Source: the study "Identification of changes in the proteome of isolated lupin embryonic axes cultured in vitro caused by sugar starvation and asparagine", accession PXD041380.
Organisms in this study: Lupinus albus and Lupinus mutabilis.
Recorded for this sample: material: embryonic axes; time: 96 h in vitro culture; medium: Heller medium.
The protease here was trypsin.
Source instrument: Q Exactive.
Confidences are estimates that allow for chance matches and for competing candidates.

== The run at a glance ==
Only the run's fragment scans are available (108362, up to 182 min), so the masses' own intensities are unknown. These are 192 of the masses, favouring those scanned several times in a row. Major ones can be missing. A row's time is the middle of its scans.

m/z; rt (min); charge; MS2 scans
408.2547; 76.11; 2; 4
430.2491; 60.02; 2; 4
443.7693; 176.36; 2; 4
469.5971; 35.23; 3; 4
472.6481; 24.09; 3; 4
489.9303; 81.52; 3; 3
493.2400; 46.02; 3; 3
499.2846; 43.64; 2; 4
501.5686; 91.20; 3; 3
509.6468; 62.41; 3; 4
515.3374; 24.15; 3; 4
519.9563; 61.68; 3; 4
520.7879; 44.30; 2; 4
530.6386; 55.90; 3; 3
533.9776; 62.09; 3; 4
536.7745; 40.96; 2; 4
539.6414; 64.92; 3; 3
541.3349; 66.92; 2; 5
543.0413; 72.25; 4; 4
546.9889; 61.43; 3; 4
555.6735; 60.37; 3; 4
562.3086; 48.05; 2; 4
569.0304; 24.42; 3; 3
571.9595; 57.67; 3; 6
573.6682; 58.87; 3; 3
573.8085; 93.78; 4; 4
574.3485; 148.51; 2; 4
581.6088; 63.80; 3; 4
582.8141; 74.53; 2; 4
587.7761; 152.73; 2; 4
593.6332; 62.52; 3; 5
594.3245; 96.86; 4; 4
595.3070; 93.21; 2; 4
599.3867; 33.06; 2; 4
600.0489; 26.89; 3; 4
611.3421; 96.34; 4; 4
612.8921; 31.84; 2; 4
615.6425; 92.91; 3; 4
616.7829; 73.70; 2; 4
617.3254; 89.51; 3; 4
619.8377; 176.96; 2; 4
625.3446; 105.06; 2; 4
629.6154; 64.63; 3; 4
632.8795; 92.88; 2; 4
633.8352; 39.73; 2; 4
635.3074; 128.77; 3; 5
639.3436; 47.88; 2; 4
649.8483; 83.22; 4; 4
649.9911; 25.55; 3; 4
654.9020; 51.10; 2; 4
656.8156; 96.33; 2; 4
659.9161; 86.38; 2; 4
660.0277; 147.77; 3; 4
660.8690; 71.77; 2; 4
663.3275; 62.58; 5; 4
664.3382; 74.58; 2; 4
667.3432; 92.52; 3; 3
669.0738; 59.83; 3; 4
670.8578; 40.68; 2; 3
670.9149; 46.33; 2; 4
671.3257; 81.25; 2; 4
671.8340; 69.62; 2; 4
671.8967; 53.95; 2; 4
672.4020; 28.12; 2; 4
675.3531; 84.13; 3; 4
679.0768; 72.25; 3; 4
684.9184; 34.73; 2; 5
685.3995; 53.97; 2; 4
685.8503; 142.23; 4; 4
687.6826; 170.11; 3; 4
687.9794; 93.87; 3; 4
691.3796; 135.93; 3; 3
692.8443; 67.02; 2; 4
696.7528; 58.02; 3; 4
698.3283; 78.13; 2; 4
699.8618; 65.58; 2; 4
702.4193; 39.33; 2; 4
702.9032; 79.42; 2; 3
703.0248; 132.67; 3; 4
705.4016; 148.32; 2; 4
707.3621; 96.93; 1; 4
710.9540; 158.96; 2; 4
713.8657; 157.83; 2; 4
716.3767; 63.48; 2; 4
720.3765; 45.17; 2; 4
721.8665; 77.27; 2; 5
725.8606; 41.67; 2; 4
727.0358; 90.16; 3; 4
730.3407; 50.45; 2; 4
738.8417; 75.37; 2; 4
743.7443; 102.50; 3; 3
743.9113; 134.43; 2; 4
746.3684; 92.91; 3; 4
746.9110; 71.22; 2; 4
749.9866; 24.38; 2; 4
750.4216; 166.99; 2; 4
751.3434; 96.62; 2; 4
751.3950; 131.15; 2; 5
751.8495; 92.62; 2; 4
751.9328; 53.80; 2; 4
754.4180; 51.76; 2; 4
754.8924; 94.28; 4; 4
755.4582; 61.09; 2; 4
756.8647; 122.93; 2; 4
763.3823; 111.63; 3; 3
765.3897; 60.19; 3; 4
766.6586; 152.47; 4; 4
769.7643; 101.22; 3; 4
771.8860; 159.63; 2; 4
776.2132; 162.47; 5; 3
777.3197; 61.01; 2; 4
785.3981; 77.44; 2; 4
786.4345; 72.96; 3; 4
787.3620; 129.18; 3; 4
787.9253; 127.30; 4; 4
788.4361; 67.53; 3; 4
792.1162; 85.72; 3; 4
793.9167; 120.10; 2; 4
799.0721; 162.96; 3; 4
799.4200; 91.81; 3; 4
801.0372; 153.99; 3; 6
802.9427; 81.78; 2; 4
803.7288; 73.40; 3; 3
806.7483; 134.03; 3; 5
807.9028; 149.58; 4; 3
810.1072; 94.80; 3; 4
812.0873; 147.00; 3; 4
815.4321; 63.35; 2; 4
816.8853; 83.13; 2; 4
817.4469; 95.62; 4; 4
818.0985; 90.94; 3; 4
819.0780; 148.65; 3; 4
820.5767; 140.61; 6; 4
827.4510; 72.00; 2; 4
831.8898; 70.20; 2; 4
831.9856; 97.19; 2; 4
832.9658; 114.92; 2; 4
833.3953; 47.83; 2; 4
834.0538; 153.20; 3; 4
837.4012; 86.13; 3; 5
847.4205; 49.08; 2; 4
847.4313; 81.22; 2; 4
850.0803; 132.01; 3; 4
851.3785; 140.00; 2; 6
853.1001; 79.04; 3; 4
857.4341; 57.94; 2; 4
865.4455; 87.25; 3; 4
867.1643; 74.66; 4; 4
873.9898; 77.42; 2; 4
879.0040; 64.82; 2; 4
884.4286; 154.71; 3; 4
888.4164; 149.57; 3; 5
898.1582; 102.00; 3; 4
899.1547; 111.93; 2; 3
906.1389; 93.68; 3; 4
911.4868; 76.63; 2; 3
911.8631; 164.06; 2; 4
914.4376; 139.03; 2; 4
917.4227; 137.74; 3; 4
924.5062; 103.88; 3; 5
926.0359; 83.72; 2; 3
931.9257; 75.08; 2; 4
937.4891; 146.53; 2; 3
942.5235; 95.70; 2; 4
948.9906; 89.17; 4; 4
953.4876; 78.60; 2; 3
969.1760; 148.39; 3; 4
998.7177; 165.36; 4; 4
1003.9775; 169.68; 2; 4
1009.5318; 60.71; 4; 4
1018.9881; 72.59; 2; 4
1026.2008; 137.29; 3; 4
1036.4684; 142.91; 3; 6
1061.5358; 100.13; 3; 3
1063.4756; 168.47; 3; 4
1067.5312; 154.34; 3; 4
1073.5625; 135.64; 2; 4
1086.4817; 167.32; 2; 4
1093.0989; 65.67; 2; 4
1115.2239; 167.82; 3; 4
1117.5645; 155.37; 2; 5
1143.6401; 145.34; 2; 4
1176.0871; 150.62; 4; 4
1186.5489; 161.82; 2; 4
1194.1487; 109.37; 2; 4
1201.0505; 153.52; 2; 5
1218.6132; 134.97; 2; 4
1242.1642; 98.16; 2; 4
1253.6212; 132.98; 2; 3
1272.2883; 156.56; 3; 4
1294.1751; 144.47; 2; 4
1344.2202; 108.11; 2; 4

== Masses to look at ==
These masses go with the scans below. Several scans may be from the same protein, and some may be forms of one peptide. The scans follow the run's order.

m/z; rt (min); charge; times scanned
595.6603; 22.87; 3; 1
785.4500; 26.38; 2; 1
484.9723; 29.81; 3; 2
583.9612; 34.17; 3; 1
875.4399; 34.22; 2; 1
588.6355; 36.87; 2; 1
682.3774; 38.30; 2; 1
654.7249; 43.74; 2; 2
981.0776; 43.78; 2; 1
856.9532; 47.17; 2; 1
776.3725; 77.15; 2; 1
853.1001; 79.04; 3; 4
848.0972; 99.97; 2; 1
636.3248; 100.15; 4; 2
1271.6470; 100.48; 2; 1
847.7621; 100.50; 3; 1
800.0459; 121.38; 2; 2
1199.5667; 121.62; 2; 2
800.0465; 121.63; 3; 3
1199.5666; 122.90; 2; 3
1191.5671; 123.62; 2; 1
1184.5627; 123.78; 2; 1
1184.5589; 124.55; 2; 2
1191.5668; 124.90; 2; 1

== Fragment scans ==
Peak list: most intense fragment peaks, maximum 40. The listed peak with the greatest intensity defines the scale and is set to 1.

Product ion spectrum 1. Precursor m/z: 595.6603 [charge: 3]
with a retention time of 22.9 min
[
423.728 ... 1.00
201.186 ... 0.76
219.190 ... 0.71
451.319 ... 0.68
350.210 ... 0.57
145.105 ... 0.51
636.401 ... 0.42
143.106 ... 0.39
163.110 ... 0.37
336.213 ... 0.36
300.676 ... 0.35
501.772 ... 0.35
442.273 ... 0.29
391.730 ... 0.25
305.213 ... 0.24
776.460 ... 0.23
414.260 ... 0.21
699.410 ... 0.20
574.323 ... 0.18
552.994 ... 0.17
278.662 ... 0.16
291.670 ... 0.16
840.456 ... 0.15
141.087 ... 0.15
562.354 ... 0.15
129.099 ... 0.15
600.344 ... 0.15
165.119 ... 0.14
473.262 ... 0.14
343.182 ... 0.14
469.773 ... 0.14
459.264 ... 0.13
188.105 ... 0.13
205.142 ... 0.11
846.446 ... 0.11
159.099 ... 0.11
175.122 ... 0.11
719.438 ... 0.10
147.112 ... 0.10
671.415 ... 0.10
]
Proposed peptide: [+304.2054]-HTGVM[+15.9949]VGM[+15.9949]GQK[+304.2054] (prob. 0.99)
From: Putative Actin family (Lalb_Chr12g0203301, A0A6A4PMU9, Lupinus albus)
Fragment annotation: y(1)+ (451.319); y(3)+ (636.401); y(5)+ (840.456); b(1)+ (442.273); b(3)+ (600.344); b(3)++ (300.676); b(4)+ (699.410); b(4)++ (350.210); b(5)+ (846.446); b(5)++ (423.728); b(6)++ (473.262); b(7)++ (501.772); y(2)-NH3+ (562.354); y(4)-CH4SO+ (719.438); y(5)-CH4SO+ (776.460); b(3)-H2O++ (291.670); a(4)+ (671.415); cleaved tag (305.213)

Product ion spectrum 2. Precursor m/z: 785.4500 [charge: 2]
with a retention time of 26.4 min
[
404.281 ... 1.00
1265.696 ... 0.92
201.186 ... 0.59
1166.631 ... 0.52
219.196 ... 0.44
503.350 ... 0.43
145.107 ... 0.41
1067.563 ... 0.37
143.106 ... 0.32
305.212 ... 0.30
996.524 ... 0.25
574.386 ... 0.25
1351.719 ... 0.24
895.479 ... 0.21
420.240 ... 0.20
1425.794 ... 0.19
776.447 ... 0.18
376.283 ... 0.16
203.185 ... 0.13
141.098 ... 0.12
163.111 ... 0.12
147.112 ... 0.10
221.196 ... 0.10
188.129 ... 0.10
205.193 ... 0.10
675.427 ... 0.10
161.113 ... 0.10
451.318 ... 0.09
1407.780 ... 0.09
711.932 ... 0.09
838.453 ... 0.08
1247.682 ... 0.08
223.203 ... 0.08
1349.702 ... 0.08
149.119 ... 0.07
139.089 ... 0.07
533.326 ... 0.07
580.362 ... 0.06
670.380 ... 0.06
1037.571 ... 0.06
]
Proposed peptide: [+304.2054]-VVATGGGGSK[+304.2054]E (prob. 0.90)
From: Probable glutamyl endopeptidase, chloroplastic (Lalb_Chr04g0259961, A0A6A4QSK6, Lupinus albus)
Fragment annotation: y(2)+ (580.362); y(6)+ (838.453); y(7)+ (895.479); y(8)+ (996.524); y(9)+ (1067.563); y(10)+ (1166.631); b(1)+ (404.281); b(2)+ (503.350); b(3)+ (574.386); b(10)++ (711.932); a(1)+ (376.283); precursor-H2O++ (776.447); cleaved tag (305.212)

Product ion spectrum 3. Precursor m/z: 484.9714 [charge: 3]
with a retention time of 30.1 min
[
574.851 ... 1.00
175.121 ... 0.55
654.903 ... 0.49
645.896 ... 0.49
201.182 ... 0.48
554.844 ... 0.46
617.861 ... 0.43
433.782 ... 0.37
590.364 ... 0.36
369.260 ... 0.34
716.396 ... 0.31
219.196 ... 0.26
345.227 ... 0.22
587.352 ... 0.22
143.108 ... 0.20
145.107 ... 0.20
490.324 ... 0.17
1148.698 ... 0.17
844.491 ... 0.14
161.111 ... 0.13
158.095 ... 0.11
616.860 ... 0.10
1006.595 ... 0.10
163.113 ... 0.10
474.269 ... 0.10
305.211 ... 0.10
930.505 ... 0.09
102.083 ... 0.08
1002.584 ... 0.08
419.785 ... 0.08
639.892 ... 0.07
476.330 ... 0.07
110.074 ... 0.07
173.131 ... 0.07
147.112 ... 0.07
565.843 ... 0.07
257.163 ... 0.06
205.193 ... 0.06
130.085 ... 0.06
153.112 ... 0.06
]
Proposed peptide: [+304.2054]-K[+304.2054]ELEAVR (prob. 0.99)
From: aspartate--tRNA ligase (Lalb_Chr04g0248401, A0A6A5M6N1, Lupinus albus)
Fragment annotation: y(1)+ (175.121); y(3)+ (345.227); y(4)+ (474.269); y(5)+ (587.352); y(6)+ (716.396); b(1)++ (369.260); b(2)++ (433.782); b(3)++ (490.324); b(4)++ (554.844); b(5)++ (590.364); b(6)++ (639.892); y(1)-NH3+ (158.095); y(2)-NH3+ (257.163); cleaved tag (305.211)

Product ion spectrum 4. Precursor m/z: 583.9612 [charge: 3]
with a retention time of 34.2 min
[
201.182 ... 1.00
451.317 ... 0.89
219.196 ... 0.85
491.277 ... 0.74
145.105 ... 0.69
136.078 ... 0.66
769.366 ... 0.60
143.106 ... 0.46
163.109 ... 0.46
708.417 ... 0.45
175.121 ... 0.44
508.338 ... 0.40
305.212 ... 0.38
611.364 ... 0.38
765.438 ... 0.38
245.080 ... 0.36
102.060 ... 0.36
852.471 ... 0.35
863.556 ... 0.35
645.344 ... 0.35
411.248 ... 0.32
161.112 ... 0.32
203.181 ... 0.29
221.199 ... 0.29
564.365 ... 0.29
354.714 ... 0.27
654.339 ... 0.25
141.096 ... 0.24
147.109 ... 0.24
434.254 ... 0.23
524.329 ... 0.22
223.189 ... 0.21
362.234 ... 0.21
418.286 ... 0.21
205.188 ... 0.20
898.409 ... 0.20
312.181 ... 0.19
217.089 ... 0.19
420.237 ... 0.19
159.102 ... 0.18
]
Proposed peptide: [+304.2054]-GEYDESGPSIVHR (prob. 0.99)
From: Putative Actin family (Lalb_Chr12g0203301, A0A6A4PMU9, Lupinus albus)
Fragment annotation: y(1)+ (175.121); y(2)+ (312.181); y(3)+ (411.248); y(4)+ (524.329); y(5)+ (611.364); y(6)+ (708.417); y(6)++ (354.714); y(7)+ (765.438); y(8)+ (852.471); b(1)+ (362.234); b(2)+ (491.277); b(3)+ (654.339); b(4)+ (769.366); b(5)+ (898.409); Y immonium (136.078); cleaved tag (305.212)

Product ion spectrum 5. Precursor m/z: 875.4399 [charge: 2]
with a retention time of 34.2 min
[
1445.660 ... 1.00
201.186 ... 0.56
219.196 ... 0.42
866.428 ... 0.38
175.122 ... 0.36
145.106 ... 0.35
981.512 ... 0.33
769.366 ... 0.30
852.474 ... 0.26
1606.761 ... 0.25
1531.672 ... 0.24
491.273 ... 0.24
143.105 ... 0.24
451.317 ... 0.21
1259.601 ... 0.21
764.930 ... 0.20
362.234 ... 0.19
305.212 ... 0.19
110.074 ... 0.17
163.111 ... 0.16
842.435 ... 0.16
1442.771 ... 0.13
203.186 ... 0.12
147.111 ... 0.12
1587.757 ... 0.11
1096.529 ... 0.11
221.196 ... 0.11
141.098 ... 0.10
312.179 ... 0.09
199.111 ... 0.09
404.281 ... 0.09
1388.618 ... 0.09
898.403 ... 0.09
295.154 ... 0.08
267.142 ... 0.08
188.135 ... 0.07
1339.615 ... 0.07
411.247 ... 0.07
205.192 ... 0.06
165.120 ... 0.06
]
Same neutral mass as scan 4, at another charge and at about the same time. The peaks in common include that scan's b(1)+, b(2)+, b(4)+, b(5)+, y(1)+, y(2)+, y(3)+ and y(8)+.
Proposed peptide: [+304.2054]-GEYDESGPSIVHR (prob. 0.99)
From: Putative Actin family (Lalb_Chr12g0203301, A0A6A4PMU9, Lupinus albus)
Fragment annotation: y(1)+ (175.122); y(2)+ (312.179); y(3)+ (411.247); y(8)+ (852.474); y(9)+ (981.512); y(10)+ (1096.529); y(11)+ (1259.601); y(12)+ (1388.618); b(1)+ (362.234); b(2)+ (491.273); b(4)+ (769.366); b(5)+ (898.403); b(10)+ (1339.615); y(2)-NH3+ (295.154); precursor-H2O++ (866.428); H immonium (110.074); cleaved tag (305.212)

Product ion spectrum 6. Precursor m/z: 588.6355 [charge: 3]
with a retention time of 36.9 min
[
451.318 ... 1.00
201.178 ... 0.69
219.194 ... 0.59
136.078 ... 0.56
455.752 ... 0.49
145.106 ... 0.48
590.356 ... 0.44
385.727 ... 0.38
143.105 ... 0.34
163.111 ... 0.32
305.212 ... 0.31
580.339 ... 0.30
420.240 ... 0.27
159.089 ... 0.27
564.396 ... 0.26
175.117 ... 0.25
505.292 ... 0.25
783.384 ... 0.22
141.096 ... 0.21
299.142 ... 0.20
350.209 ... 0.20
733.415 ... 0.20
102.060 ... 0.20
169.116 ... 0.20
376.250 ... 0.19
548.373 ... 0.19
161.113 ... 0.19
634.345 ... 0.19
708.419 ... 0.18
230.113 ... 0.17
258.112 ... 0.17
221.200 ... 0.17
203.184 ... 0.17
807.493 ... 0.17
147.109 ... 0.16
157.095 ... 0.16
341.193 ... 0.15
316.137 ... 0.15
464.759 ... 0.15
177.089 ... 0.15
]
Proposed peptide: [+304.2054]-AEYDESGPSIVHR (prob. 0.90)
From: a variant or close relative of Putative Actin family (Lalb_Chr12g0203301, A0A6A4PMU9, Lupinus albus)
Fragment annotation: y(1)+ (175.117); y(6)+ (708.419); b(1)+ (376.250); b(2)+ (505.292); b(4)+ (783.384); Y immonium (136.078); cleaved tag (305.212)

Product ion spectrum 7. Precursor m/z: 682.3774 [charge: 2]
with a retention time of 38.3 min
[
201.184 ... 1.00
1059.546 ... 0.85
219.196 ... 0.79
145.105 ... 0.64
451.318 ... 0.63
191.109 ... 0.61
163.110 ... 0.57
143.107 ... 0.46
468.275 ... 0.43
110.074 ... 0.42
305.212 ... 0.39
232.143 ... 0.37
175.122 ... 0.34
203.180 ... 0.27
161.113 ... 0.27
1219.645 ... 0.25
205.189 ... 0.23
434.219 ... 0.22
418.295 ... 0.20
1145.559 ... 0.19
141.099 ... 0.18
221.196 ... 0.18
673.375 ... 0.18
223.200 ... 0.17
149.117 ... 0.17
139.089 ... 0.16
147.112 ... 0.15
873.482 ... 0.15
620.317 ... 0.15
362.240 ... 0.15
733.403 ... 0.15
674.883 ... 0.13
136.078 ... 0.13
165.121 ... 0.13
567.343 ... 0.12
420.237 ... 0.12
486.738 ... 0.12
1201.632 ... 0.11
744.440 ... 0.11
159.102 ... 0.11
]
Proposed peptide: [+304.2054]-GEEIISGAQR (prob. 0.90)
From: aspartate--tRNA ligase (Lalb_Chr04g0248401, A0A6A5M6N1, Lupinus albus)
Fragment annotation: y(1)+ (175.122); y(7)+ (744.440); y(8)+ (873.482); b(1)+ (362.240); b(3)+ (620.317); b(4)+ (733.403); precursor-H2O++ (673.375); cleaved tag (305.212)

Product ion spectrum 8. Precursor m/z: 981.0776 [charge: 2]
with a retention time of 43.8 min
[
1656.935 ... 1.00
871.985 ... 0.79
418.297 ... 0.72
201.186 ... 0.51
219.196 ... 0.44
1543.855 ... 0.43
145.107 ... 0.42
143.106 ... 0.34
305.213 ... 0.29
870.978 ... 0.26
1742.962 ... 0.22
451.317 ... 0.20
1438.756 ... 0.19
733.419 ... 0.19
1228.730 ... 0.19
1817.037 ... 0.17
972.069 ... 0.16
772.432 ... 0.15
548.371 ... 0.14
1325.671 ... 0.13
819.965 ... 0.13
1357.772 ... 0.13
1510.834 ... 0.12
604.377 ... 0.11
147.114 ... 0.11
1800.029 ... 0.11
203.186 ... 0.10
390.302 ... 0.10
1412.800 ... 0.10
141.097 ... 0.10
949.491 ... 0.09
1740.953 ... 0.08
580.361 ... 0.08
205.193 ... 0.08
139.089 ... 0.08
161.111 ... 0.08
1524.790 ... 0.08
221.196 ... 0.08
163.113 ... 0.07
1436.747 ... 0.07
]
Proposed peptide: [+304.2054]-IWESEK[+304.2054]EK[+304.2054] (prob. 0.99)
From: Probable glutamyl endopeptidase, chloroplastic (Lalb_Chr04g0259961, A0A6A4QSK6, Lupinus albus)
Fragment annotation: y(1)+ (451.317); y(2)+ (580.361); y(5)+ (1228.730); y(6)+ (1357.772); y(7)+ (1543.855); y(7)++ (772.432); b(1)+ (418.297); b(2)+ (604.377); b(3)+ (733.419); b(5)+ (949.491); b(7)+ (1510.834); a(1)+ (390.302); precursor-H2O++ (972.069); cleaved tag (305.213)

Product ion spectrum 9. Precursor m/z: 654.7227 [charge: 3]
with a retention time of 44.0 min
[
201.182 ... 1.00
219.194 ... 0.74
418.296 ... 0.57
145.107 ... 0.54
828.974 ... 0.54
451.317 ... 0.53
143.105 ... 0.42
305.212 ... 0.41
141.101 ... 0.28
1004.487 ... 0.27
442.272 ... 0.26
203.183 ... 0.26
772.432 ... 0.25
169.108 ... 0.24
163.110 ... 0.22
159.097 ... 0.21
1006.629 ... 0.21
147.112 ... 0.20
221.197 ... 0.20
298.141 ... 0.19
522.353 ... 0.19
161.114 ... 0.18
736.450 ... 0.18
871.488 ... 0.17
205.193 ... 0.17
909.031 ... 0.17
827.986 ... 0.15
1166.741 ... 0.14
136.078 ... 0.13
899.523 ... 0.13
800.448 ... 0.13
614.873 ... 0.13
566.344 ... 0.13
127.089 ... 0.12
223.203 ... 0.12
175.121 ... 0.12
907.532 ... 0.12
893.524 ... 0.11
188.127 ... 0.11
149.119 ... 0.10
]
Proposed peptide: [+304.2054]-IWESEK[+304.2054]EK[+304.2054] picked at isotope +1 (prob. 0.50)
From: Probable glutamyl endopeptidase, chloroplastic (Lalb_Chr04g0259961, A0A6A4QSK6, Lupinus albus), if the peptide is right
Fragment annotation: y(1)+ (451.317); y(5)++ (614.873); y(7)++ (772.432); b(1)+ (418.296); cleaved tag (305.212)

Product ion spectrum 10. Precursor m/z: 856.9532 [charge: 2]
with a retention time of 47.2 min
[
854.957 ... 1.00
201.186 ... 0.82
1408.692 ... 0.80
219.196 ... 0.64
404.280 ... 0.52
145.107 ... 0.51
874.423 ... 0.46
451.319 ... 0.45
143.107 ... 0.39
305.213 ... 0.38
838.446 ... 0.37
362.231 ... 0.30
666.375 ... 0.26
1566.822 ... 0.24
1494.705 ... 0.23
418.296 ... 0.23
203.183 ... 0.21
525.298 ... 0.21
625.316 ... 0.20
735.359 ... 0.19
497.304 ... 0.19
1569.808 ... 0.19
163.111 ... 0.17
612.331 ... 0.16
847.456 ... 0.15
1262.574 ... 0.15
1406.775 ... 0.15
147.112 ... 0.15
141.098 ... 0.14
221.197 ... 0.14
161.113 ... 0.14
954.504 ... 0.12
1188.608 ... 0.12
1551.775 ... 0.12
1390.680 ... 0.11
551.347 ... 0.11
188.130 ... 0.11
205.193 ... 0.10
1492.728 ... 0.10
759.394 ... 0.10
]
Proposed peptide: [+304.2054]-GYSFN[+0.9840]TSAEK[+304.2054] (prob. 0.99)
From: a variant or close relative of Putative Actin family (Lalb_Chr12g0203301, A0A6A4PMU9, Lupinus albus)
Fragment annotation: y(1)+ (451.319); y(6)+ (954.504); y(8)+ (1188.608); b(1)+ (362.231); b(2)+ (525.298); b(3)+ (612.331); b(4)+ (759.394); b(5)+ (874.423); b(9)+ (1262.574); a(2)+ (497.304); cleaved tag (305.213)

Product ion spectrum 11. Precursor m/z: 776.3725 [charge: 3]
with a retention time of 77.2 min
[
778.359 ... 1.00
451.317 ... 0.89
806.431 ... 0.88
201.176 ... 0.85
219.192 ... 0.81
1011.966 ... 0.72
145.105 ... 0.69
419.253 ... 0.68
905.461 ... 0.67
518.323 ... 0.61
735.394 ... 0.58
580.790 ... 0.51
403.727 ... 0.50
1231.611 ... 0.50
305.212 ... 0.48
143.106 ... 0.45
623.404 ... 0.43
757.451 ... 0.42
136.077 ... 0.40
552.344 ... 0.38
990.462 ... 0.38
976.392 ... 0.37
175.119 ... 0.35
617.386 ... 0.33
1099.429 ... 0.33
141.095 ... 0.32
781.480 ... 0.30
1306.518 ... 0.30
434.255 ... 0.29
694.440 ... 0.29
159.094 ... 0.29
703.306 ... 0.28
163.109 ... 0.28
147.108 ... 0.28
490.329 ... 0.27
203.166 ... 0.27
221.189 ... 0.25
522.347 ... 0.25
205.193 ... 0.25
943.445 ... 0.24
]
Proposed peptide: [+304.2054]-ENDC[+45.9877]TDAFAVSNSTAK[+304.2054] (prob. 0.65)
From: Proton pump-interactor (Lalb_Chr10g0095281, A0A6A4PVD3, Lupinus albus), if the peptide is right
Fragment annotation: y(1)+ (451.317); y(2)+ (522.347); y(3)+ (623.404); b(1)+ (434.255); b(7)+ (1099.429); cleaved tag (305.212)

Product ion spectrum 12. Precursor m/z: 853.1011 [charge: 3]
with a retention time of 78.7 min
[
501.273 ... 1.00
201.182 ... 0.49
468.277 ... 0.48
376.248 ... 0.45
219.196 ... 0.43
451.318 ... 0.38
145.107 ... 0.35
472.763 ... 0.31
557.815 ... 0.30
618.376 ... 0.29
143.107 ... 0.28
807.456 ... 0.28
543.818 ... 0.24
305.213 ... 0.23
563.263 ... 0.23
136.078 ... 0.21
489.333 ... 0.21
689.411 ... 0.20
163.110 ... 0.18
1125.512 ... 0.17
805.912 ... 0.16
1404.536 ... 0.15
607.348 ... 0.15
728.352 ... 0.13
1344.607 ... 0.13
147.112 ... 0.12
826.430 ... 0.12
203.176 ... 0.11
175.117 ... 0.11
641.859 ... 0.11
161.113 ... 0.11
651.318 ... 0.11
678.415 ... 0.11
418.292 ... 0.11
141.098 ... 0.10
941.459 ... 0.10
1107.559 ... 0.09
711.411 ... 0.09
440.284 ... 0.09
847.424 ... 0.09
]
Proposed peptide: [+304.2054]-YPIEHGIVSNW[+15.9949]DDMEK[+304.2054] (prob. 0.99)
From: Putative Actin family (Lalb_Chr12g0203301, A0A6A4PMU9, Lupinus albus)
Fragment annotation: y(1)+ (451.318); y(4)+ (826.430); y(5)+ (941.459); y(8)+ (1344.607); b(1)+ (468.277); b(3)+ (678.415); b(4)+ (807.456); b(5)++ (472.763); b(6)++ (501.273); b(7)++ (557.815); b(8)++ (607.348); y(6)-H2O+ (1125.512); y(6)-H2O++ (563.263); b(9)-H2O++ (641.859); a(1)+ (440.284); precursor-NH3+++ (847.424); Y immonium (136.078); cleaved tag (305.213)

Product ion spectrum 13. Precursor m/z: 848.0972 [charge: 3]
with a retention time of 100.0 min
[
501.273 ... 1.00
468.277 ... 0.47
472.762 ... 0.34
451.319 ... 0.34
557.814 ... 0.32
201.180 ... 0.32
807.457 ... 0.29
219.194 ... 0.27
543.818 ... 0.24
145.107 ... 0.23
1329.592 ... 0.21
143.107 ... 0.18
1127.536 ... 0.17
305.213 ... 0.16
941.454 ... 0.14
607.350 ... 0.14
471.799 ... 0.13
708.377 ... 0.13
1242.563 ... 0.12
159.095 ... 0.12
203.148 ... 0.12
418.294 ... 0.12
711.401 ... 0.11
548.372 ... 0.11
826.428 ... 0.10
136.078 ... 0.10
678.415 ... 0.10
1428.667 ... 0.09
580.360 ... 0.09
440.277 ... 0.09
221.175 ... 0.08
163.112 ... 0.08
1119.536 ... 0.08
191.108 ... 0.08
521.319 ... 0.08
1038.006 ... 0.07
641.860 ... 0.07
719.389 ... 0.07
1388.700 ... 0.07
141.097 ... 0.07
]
Relative to scan 12, the neutral mass is about 15.01 Da lighter. Shared peaks include that scan's b(4)+, b(5)++, b(6)++, b(7)++, b(8)++, y(1)+, y(4)+ and y(5)+. Moved by the same mass: scan 12's y(8)+ to 1329.592.
Proposed peptide: [+304.2054]-YPIEHGIVSN[+0.9840]WDDMEK[+304.2054] (prob. 0.99)
From: Putative Actin family (Lalb_Chr12g0203301, A0A6A4PMU9, Lupinus albus)
Fragment annotation: y(1)+ (451.319); y(2)+ (580.360); y(3)+ (711.401); y(4)+ (826.428); y(5)+ (941.454); y(6)+ (1127.536); y(7)+ (1242.563); y(8)+ (1329.592); y(9)+ (1428.667); y(15)++ (1038.006); b(1)+ (468.277); b(3)+ (678.415); b(4)+ (807.457); b(5)++ (472.762); b(6)++ (501.273); b(7)++ (557.814); b(8)++ (607.350); b(10)++ (708.377); b(9)-H2O++ (641.860); a(1)+ (440.277); Y immonium (136.078); W immonium (159.095); cleaved tag (305.213)

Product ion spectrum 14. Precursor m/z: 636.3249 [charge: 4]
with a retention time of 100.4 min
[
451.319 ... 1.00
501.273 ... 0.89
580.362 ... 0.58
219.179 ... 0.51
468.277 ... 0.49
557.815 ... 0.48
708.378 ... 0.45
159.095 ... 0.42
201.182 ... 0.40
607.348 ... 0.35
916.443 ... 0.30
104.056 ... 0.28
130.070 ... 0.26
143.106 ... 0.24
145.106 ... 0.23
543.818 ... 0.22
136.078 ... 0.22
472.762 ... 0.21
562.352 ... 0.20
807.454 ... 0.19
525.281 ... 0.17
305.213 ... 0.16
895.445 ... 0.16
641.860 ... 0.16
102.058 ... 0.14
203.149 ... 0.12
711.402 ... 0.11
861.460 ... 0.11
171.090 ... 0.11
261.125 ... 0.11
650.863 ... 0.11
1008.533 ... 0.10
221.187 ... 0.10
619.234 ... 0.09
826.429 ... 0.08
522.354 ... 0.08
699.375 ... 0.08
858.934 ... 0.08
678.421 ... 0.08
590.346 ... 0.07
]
Same neutral mass as scan 13, in a different charge state and at about the same time. Shared peaks include that scan's b(6)++, b(7)++, b(8)++, b(10)++, y(1)+, y(2)+, y(3)+ and y(4)+.
Proposed peptide: [+304.2054]-YPIEHGIVSN[+0.9840]WDDMEK[+304.2054] (prob. 0.98)
From: Putative Actin family (Lalb_Chr12g0203301, A0A6A4PMU9, Lupinus albus)
Fragment annotation: y(1)+ (451.319); y(2)+ (580.362); y(3)+ (711.402); y(4)+ (826.429); b(1)+ (468.277); b(4)+ (807.454); b(5)++ (472.762); b(6)++ (501.273); b(7)++ (557.815); b(8)++ (607.348); b(9)++ (650.863); b(10)++ (708.378); b(12)++ (858.934); b(13)++ (916.443); y(2)-H2O+ (562.352); b(9)-H2O++ (641.860); b(10)-H2O++ (699.375); Y immonium (136.078); cleaved tag (305.213)

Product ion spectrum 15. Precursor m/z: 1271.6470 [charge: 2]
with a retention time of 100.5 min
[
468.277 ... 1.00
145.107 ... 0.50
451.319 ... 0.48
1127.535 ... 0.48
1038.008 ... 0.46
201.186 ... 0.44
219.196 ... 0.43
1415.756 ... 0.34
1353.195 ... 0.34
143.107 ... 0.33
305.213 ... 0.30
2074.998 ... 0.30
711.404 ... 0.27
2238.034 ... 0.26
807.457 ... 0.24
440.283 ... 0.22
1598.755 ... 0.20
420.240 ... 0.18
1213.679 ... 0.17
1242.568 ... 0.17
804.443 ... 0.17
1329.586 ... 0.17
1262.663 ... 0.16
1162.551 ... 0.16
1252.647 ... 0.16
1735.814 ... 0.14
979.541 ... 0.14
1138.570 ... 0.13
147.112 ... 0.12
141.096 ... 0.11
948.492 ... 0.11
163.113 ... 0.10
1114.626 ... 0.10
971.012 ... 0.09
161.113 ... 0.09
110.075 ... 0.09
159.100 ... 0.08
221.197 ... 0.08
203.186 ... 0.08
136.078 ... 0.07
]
The same neutral mass as scan 14, in a different charge state and at about the same time. The peaks in common include scan 14's b(1)+, b(4)+, y(1)+ and y(3)+.
Proposed peptide: [+304.2054]-YPIEHGIVSN[+0.9840]WDDMEK[+304.2054] (prob. 0.99)
From: Putative Actin family (Lalb_Chr12g0203301, A0A6A4PMU9, Lupinus albus)
Fragment annotation: y(1)+ (451.319); y(3)+ (711.404); y(6)+ (1127.535); y(7)+ (1242.568); y(8)+ (1329.586); y(11)+ (1598.755); y(12)+ (1735.814); y(15)+ (2074.998); y(15)++ (1038.008); b(1)+ (468.277); b(4)+ (807.457); b(7)+ (1114.626); b(8)+ (1213.679); b(10)+ (1415.756); a(1)+ (440.283); Y immonium (136.078); cleaved tag (305.213)

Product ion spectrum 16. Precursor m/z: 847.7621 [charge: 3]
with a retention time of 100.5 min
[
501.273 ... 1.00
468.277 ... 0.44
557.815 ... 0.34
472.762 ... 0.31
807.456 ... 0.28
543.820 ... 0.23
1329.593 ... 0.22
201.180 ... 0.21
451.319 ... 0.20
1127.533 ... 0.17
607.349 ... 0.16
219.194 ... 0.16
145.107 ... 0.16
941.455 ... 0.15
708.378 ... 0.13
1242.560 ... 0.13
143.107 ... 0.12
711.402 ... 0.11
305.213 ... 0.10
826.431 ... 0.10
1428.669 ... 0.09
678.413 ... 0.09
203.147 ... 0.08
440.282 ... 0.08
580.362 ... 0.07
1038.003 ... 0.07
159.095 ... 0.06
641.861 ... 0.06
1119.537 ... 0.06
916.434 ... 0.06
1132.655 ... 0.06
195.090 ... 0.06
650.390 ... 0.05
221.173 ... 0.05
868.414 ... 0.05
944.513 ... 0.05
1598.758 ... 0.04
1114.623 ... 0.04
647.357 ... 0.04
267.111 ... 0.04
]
Relative to scan 13, the neutral mass is about 1.01 Da lighter. Recurring here: scan 13's b(7)++, b(8)++, y(1)+, y(2)+, y(3)+, y(4)+, y(5)+ and y(6)+.
Proposed peptide: [+304.2054]-YPIEHGIVSNWDDMEK[+304.2054] (prob. 0.90)
From: Putative Actin family (Lalb_Chr12g0203301, A0A6A4PMU9, Lupinus albus)
Fragment annotation: y(1)+ (451.319); y(2)+ (580.362); y(3)+ (711.402); y(4)+ (826.431); y(5)+ (941.455); y(6)+ (1127.533); b(1)+ (468.277); b(3)+ (678.413); b(4)+ (807.456); b(5)+ (944.513); b(5)++ (472.762); b(6)++ (501.273); b(7)+ (1114.623); b(7)++ (557.815); b(8)++ (607.349); b(9)-H2O++ (641.861); a(1)+ (440.282); internal EH (267.111); cleaved tag (305.213)

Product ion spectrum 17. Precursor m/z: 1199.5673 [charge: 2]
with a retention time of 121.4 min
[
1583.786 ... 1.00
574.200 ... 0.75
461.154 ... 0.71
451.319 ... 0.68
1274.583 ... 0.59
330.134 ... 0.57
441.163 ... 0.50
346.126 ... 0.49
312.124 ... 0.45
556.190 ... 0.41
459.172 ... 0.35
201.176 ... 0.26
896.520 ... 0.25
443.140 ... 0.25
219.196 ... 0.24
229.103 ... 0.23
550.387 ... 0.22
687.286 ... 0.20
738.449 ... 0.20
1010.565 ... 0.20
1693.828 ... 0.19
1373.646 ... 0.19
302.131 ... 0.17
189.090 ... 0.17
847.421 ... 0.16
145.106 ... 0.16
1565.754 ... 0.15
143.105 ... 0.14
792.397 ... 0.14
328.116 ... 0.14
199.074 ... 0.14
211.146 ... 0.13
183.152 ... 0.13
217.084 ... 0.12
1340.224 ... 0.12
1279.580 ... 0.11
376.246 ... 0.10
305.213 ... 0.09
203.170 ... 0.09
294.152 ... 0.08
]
Proposed peptide: [+42.0106]-ADTEDIQPLVC[+45.9877]DNGTGMVK[+304.2054] (prob. 0.99)
From: a variant or close relative of Putative Actin family (Lalb_Chr12g0203301, A0A6A4PMU9, Lupinus albus)
Fragment annotation: y(1)+ (451.319); y(2)+ (550.387); y(4)+ (738.449); y(6)+ (896.520); y(7)+ (1010.565); y(9)+ (1274.583); y(10)+ (1373.646); y(12)+ (1583.786); y(12)++ (792.397); b(3)+ (330.134); b(4)+ (459.172); b(5)+ (574.200); b(6)+ (687.286); y(12)-H2O+ (1565.754); y(13)-H2O+ (1693.828); y(13)-H2O++ (847.421); b(3)-H2O+ (312.124); b(4)-H2O+ (441.163); b(5)-H2O+ (556.190); a(3)+ (302.131); internal DT-H2O (199.074); internal PL (211.146); internal DT (217.084); internal DTE-H2O (328.116); internal DTE (346.126); internal DTED (461.154); cleaved tag (305.213)

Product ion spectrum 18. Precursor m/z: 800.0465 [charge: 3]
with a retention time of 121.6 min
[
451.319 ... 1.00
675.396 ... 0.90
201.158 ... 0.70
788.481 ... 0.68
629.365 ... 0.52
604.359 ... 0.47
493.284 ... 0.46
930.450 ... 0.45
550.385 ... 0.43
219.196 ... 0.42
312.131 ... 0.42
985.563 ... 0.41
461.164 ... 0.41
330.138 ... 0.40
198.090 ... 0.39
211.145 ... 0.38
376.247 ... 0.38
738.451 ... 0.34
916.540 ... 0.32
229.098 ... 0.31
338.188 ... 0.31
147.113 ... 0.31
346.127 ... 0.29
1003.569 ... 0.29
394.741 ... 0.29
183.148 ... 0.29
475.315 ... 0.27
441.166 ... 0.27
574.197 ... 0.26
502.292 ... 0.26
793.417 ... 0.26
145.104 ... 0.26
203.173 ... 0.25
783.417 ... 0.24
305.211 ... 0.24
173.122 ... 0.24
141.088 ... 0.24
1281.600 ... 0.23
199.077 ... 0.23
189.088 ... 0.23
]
Same neutral mass as scan 17, in a different charge state and at about the same time. Recurring here: scan 17's b(5)+, y(1)+, y(2)+ and y(4)+.
Proposed peptide: [+42.0106]-ADTEDIQPLVC[+45.9877]DNGTGMVK[+304.2054] (prob. 0.60)
From: a variant or close relative of Putative Actin family (Lalb_Chr12g0203301, A0A6A4PMU9, Lupinus albus), if the peptide is right
Fragment annotation: y(1)+ (451.319); y(2)+ (550.385); y(4)+ (738.451); b(5)+ (574.197); b(4)-H2O+ (441.166); cleaved tag (305.211)

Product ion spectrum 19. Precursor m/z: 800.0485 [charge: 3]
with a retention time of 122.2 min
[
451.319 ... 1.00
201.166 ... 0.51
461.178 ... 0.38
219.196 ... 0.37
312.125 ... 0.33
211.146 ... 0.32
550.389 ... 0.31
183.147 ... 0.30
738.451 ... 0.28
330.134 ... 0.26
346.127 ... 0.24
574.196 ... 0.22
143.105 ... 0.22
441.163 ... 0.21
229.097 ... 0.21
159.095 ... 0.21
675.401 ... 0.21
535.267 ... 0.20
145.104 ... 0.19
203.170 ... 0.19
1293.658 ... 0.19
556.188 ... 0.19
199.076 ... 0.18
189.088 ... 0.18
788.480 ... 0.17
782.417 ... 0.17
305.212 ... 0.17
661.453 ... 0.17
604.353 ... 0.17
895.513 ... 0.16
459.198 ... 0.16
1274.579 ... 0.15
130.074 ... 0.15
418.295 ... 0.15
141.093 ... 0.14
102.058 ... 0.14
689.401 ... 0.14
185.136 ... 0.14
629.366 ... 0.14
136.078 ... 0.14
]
The same neutral mass as scan 17, in a different charge state. The peaks in common include that scan's b(3)+, b(5)+, y(1)+, y(2)+, y(4)+ and y(9)+.
Proposed peptide: [+42.0106]-ADTEDIQPLVC[+45.9877]DNGTGMVK[+304.2054] (prob. 0.90)
From: a variant or close relative of Putative Actin family (Lalb_Chr12g0203301, A0A6A4PMU9, Lupinus albus)
Fragment annotation: y(1)+ (451.319); y(2)+ (550.389); y(4)+ (738.451); y(9)+ (1274.579); b(3)+ (330.134); b(5)+ (574.196); b(3)-H2O+ (312.125); b(4)-H2O+ (441.163); b(5)-H2O+ (556.188); internal DTE (346.127); cleaved tag (305.212)

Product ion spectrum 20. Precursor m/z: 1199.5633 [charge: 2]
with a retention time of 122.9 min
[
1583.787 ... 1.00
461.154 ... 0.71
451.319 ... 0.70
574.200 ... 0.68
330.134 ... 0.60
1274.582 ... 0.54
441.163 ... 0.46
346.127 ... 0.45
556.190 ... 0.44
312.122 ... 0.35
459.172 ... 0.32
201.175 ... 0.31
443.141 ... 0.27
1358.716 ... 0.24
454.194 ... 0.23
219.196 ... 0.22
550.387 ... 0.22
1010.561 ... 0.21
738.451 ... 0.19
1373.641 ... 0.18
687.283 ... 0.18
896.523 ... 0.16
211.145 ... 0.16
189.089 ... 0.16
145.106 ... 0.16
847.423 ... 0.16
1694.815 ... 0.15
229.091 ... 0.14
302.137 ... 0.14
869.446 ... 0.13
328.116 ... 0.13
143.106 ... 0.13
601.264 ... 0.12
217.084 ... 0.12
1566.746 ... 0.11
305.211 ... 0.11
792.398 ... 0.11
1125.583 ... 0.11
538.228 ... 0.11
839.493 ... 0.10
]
Same precursor as scan 17, but 2 min later. The peaks in common include that scan's y(2)+, y(4)+, y(6)+, y(7)+, y(9)+, y(10)+, y(12)+ and y(12)++.
Proposed peptide: [+42.0106]-ADTEDIQPLVC[+45.9877]DNGTGMVK[+304.2054] (prob. 0.99)
From: a variant or close relative of Putative Actin family (Lalb_Chr12g0203301, A0A6A4PMU9, Lupinus albus)
Fragment annotation: y(1)+ (451.319); y(2)+ (550.387); y(4)+ (738.451); y(5)+ (839.493); y(6)+ (896.523); y(7)+ (1010.561); y(8)+ (1125.583); y(9)+ (1274.582); y(10)+ (1373.641); y(12)+ (1583.787); y(12)++ (792.398); b(3)+ (330.134); b(4)+ (459.172); b(5)+ (574.200); b(6)+ (687.283); y(12)-NH3+ (1566.746); y(13)-NH3+ (1694.815); y(13)-H2O++ (847.423); b(3)-H2O+ (312.122); b(4)-H2O+ (441.163); b(5)-H2O+ (556.190); a(3)+ (302.137); internal PL (211.145); internal DTE-H2O (328.116); internal DTE (346.127); internal DTED (461.154); cleaved tag (305.211)

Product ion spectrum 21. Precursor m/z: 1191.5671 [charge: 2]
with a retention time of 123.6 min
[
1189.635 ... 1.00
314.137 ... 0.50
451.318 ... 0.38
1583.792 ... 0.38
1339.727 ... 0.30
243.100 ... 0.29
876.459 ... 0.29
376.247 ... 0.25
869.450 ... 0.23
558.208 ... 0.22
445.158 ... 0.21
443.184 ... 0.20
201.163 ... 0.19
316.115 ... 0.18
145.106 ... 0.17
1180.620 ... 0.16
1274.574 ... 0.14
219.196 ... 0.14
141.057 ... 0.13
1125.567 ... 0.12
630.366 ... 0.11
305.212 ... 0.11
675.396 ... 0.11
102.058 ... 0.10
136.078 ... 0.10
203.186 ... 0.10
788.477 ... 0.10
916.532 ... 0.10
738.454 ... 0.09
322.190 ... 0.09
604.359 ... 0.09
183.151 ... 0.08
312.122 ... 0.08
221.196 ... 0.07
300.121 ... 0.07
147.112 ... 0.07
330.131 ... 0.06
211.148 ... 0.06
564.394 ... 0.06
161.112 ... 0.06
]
Proposed peptide: [+42.0106]-AEAEDIQPLVC[+45.9877]DNGTGMVK[+304.2054] (prob. 0.99)
From: a variant or close relative of Putative Actin family (Lalb_Chr12g0203301, A0A6A4PMU9, Lupinus albus)
Fragment annotation: y(1)+ (451.318); y(4)+ (738.454); y(8)+ (1125.567); y(9)+ (1274.574); y(12)+ (1583.792); b(2)+ (243.100); b(3)+ (314.137); b(4)+ (443.184); b(5)+ (558.208); internal EAE-H2O (312.122); internal AED (316.115); internal EAE (330.131); internal EAED (445.158); cleaved tag (305.212)

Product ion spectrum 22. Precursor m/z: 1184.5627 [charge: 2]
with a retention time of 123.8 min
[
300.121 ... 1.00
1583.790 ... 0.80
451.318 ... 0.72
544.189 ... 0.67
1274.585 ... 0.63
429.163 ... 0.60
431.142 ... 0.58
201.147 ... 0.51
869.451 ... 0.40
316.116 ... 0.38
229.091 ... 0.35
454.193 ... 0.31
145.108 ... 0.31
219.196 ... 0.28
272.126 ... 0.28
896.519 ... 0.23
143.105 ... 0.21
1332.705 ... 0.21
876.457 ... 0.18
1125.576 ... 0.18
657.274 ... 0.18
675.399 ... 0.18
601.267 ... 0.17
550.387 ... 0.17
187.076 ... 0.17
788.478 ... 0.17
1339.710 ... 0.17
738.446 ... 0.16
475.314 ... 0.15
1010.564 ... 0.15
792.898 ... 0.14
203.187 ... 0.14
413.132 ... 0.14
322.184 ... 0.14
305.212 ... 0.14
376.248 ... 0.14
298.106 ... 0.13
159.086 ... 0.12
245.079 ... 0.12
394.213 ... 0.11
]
Proposed peptide: [+42.0106]-ADAEDIQPLVC[+45.9877]DNGTGMVK[+304.2054] (prob. 0.99)
From: Putative Actin family (Lalb_Chr12g0203301, A0A6A4PMU9, Lupinus albus)
Fragment annotation: y(1)+ (451.318); y(2)+ (550.387); y(4)+ (738.446); y(6)+ (896.519); y(7)+ (1010.564); y(9)+ (1274.585); y(12)+ (1583.790); b(3)+ (300.121); b(4)+ (429.163); b(5)+ (544.189); b(6)+ (657.274); a(3)+ (272.126); internal ED (245.079); internal DAE-H2O (298.106); internal DAE (316.116); internal DAED (431.142); cleaved tag (305.212)

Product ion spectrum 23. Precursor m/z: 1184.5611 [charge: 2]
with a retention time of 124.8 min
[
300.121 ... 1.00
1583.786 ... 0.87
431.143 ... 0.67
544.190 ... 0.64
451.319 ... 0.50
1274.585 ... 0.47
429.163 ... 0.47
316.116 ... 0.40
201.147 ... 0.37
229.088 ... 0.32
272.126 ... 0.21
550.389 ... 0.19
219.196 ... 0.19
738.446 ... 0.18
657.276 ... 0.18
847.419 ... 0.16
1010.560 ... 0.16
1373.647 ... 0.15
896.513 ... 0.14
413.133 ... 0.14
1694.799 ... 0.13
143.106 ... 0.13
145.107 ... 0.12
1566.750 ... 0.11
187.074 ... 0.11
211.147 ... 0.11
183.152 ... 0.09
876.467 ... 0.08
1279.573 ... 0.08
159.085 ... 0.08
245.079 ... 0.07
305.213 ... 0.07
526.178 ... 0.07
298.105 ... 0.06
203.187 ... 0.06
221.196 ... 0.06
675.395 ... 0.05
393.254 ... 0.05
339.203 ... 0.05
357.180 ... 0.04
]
The same precursor as scan 22. Recurring here: scan 22's b(6)+, y(1)+, y(2)+, y(4)+, y(6)+, y(7)+, y(9)+ and y(12)+.
Proposed peptide: [+42.0106]-ADAEDIQPLVC[+45.9877]DNGTGMVK[+304.2054] (prob. 0.99)
From: Putative Actin family (Lalb_Chr12g0203301, A0A6A4PMU9, Lupinus albus)
Fragment annotation: y(1)+ (451.319); y(2)+ (550.389); y(4)+ (738.446); y(6)+ (896.513); y(7)+ (1010.560); y(9)+ (1274.585); y(10)+ (1373.647); y(12)+ (1583.786); b(3)+ (300.121); b(4)+ (429.163); b(5)+ (544.190); b(6)+ (657.276); y(12)-NH3+ (1566.750); y(13)-NH3+ (1694.799); y(13)-H2O++ (847.419); b(5)-H2O+ (526.178); a(3)+ (272.126); internal ED (245.079); internal DAE-H2O (298.105); internal DAE (316.116); internal IQP (339.203); internal DAED (431.143); cleaved tag (305.213)

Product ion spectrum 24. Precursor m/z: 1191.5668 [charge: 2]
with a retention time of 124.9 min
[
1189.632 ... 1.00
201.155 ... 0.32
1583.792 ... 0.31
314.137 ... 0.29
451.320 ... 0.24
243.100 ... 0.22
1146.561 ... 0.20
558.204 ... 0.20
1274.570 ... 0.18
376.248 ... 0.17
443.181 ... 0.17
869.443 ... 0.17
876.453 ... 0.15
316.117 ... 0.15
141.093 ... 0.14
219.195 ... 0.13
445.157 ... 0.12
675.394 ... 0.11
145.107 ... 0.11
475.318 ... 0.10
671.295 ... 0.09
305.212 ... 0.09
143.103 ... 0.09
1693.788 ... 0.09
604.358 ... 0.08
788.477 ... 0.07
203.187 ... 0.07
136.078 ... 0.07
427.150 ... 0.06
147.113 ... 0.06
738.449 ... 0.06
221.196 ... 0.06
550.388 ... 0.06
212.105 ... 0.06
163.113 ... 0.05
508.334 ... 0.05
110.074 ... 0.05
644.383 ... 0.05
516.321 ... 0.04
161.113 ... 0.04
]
The same precursor as scan 21. Recurring here: that scan's b(2)+, b(3)+, b(4)+, b(5)+, y(1)+, y(4)+, y(9)+ and y(12)+.
Proposed peptide: [+42.0106]-AEAEDIQPLVC[+45.9877]DNGTGMVK[+304.2054] (prob. 0.99)
From: a variant or close relative of Putative Actin family (Lalb_Chr12g0203301, A0A6A4PMU9, Lupinus albus)
Fragment annotation: y(1)+ (451.320); y(2)+ (550.388); y(4)+ (738.449); y(9)+ (1274.570); y(12)+ (1583.792); b(2)+ (243.100); b(3)+ (314.137); b(4)+ (443.181); b(5)+ (558.204); b(6)+ (671.295); internal AED (316.117); internal EAED (445.157); cleaved tag (305.212)

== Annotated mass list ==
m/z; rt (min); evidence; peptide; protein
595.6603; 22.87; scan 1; [+304.2054]-HTGVM[+15.9949]VGM[+15.9949]GQK[+304.2054]; Putative Actin family (A0A6A4PMU9)
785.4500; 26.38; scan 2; [+304.2054]-VVATGGGGSK[+304.2054]E; Probable glutamyl endopeptidase, chloroplastic (A0A6A4QSK6)
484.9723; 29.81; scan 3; [+304.2054]-K[+304.2054]ELEAVR; aspartate--tRNA ligase (A0A6A5M6N1)
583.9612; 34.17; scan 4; [+304.2054]-GEYDESGPSIVHR; Putative Actin family (A0A6A4PMU9)
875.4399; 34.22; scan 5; [+304.2054]-GEYDESGPSIVHR; Putative Actin family (A0A6A4PMU9)
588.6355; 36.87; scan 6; [+304.2054]-AEYDESGPSIVHR; a variant or close relative of Putative Actin family (A0A6A4PMU9)
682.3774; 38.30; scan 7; [+304.2054]-GEEIISGAQR; aspartate--tRNA ligase (A0A6A5M6N1)
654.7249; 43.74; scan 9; [+304.2054]-IWESEK[+304.2054]EK[+304.2054] picked at isotope +1 (uncertain); Probable glutamyl endopeptidase, chloroplastic (A0A6A4QSK6), if the peptide is right
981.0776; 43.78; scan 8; [+304.2054]-IWESEK[+304.2054]EK[+304.2054]; Probable glutamyl endopeptidase, chloroplastic (A0A6A4QSK6)
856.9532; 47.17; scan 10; [+304.2054]-GYSFN[+0.9840]TSAEK[+304.2054]; a variant or close relative of Putative Actin family (A0A6A4PMU9)
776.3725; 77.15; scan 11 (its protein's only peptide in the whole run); [+304.2054]-ENDC[+45.9877]TDAFAVSNSTAK[+304.2054] (uncertain); Proton pump-interactor (A0A6A4PVD3), if the peptide is right (rests on one peptide)
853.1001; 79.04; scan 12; [+304.2054]-YPIEHGIVSNW[+15.9949]DDMEK[+304.2054]; Putative Actin family (A0A6A4PMU9)
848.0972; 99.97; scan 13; [+304.2054]-YPIEHGIVSN[+0.9840]WDDMEK[+304.2054]; Putative Actin family (A0A6A4PMU9)
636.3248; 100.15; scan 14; [+304.2054]-YPIEHGIVSN[+0.9840]WDDMEK[+304.2054]; Putative Actin family (A0A6A4PMU9)
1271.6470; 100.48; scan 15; [+304.2054]-YPIEHGIVSN[+0.9840]WDDMEK[+304.2054]; Putative Actin family (A0A6A4PMU9)
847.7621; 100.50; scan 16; [+304.2054]-YPIEHGIVSNWDDMEK[+304.2054]; Putative Actin family (A0A6A4PMU9)
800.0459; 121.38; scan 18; [+42.0106]-ADTEDIQPLVC[+45.9877]DNGTGMVK[+304.2054] (uncertain); a variant or close relative of Putative Actin family (A0A6A4PMU9), if the peptide is right
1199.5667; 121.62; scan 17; [+42.0106]-ADTEDIQPLVC[+45.9877]DNGTGMVK[+304.2054]; a variant or close relative of Putative Actin family (A0A6A4PMU9)
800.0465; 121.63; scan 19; [+42.0106]-ADTEDIQPLVC[+45.9877]DNGTGMVK[+304.2054]; a variant or close relative of Putative Actin family (A0A6A4PMU9)
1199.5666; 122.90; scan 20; [+42.0106]-ADTEDIQPLVC[+45.9877]DNGTGMVK[+304.2054]; a variant or close relative of Putative Actin family (A0A6A4PMU9)
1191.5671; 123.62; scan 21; [+42.0106]-AEAEDIQPLVC[+45.9877]DNGTGMVK[+304.2054]; a variant or close relative of Putative Actin family (A0A6A4PMU9)
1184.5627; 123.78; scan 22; [+42.0106]-ADAEDIQPLVC[+45.9877]DNGTGMVK[+304.2054]; Putative Actin family (A0A6A4PMU9)
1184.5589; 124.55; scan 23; [+42.0106]-ADAEDIQPLVC[+45.9877]DNGTGMVK[+304.2054]; Putative Actin family (A0A6A4PMU9)
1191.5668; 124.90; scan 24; [+42.0106]-AEAEDIQPLVC[+45.9877]DNGTGMVK[+304.2054]; a variant or close relative of Putative Actin family (A0A6A4PMU9)

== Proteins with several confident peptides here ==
- Scans 1, 4, 5, 6, 10, 12, 13, 14, 15, 16, 17, 19, 20, 21, 22, 23 and 24: 8 peptides of Putative Actin family (Lalb_Chr12g0203301, A0A6A4PMU9, Lupinus albus) or of its close relatives. Scan 18 may belong here too.
- Scans 2 and 8: 2 peptides of Probable glutamyl endopeptidase, chloroplastic (Lalb_Chr04g0259961, A0A6A4QSK6, Lupinus albus). These scans cover residues 575-582 and 937-947 of its 967 residues. Scan 9 may belong here too.
- Scans 3 and 7: 2 peptides of aspartate--tRNA ligase (Lalb_Chr04g0248401, A0A6A5M6N1, Lupinus albus). These scans cover residues 366-372 and 466-475 of its 545 residues.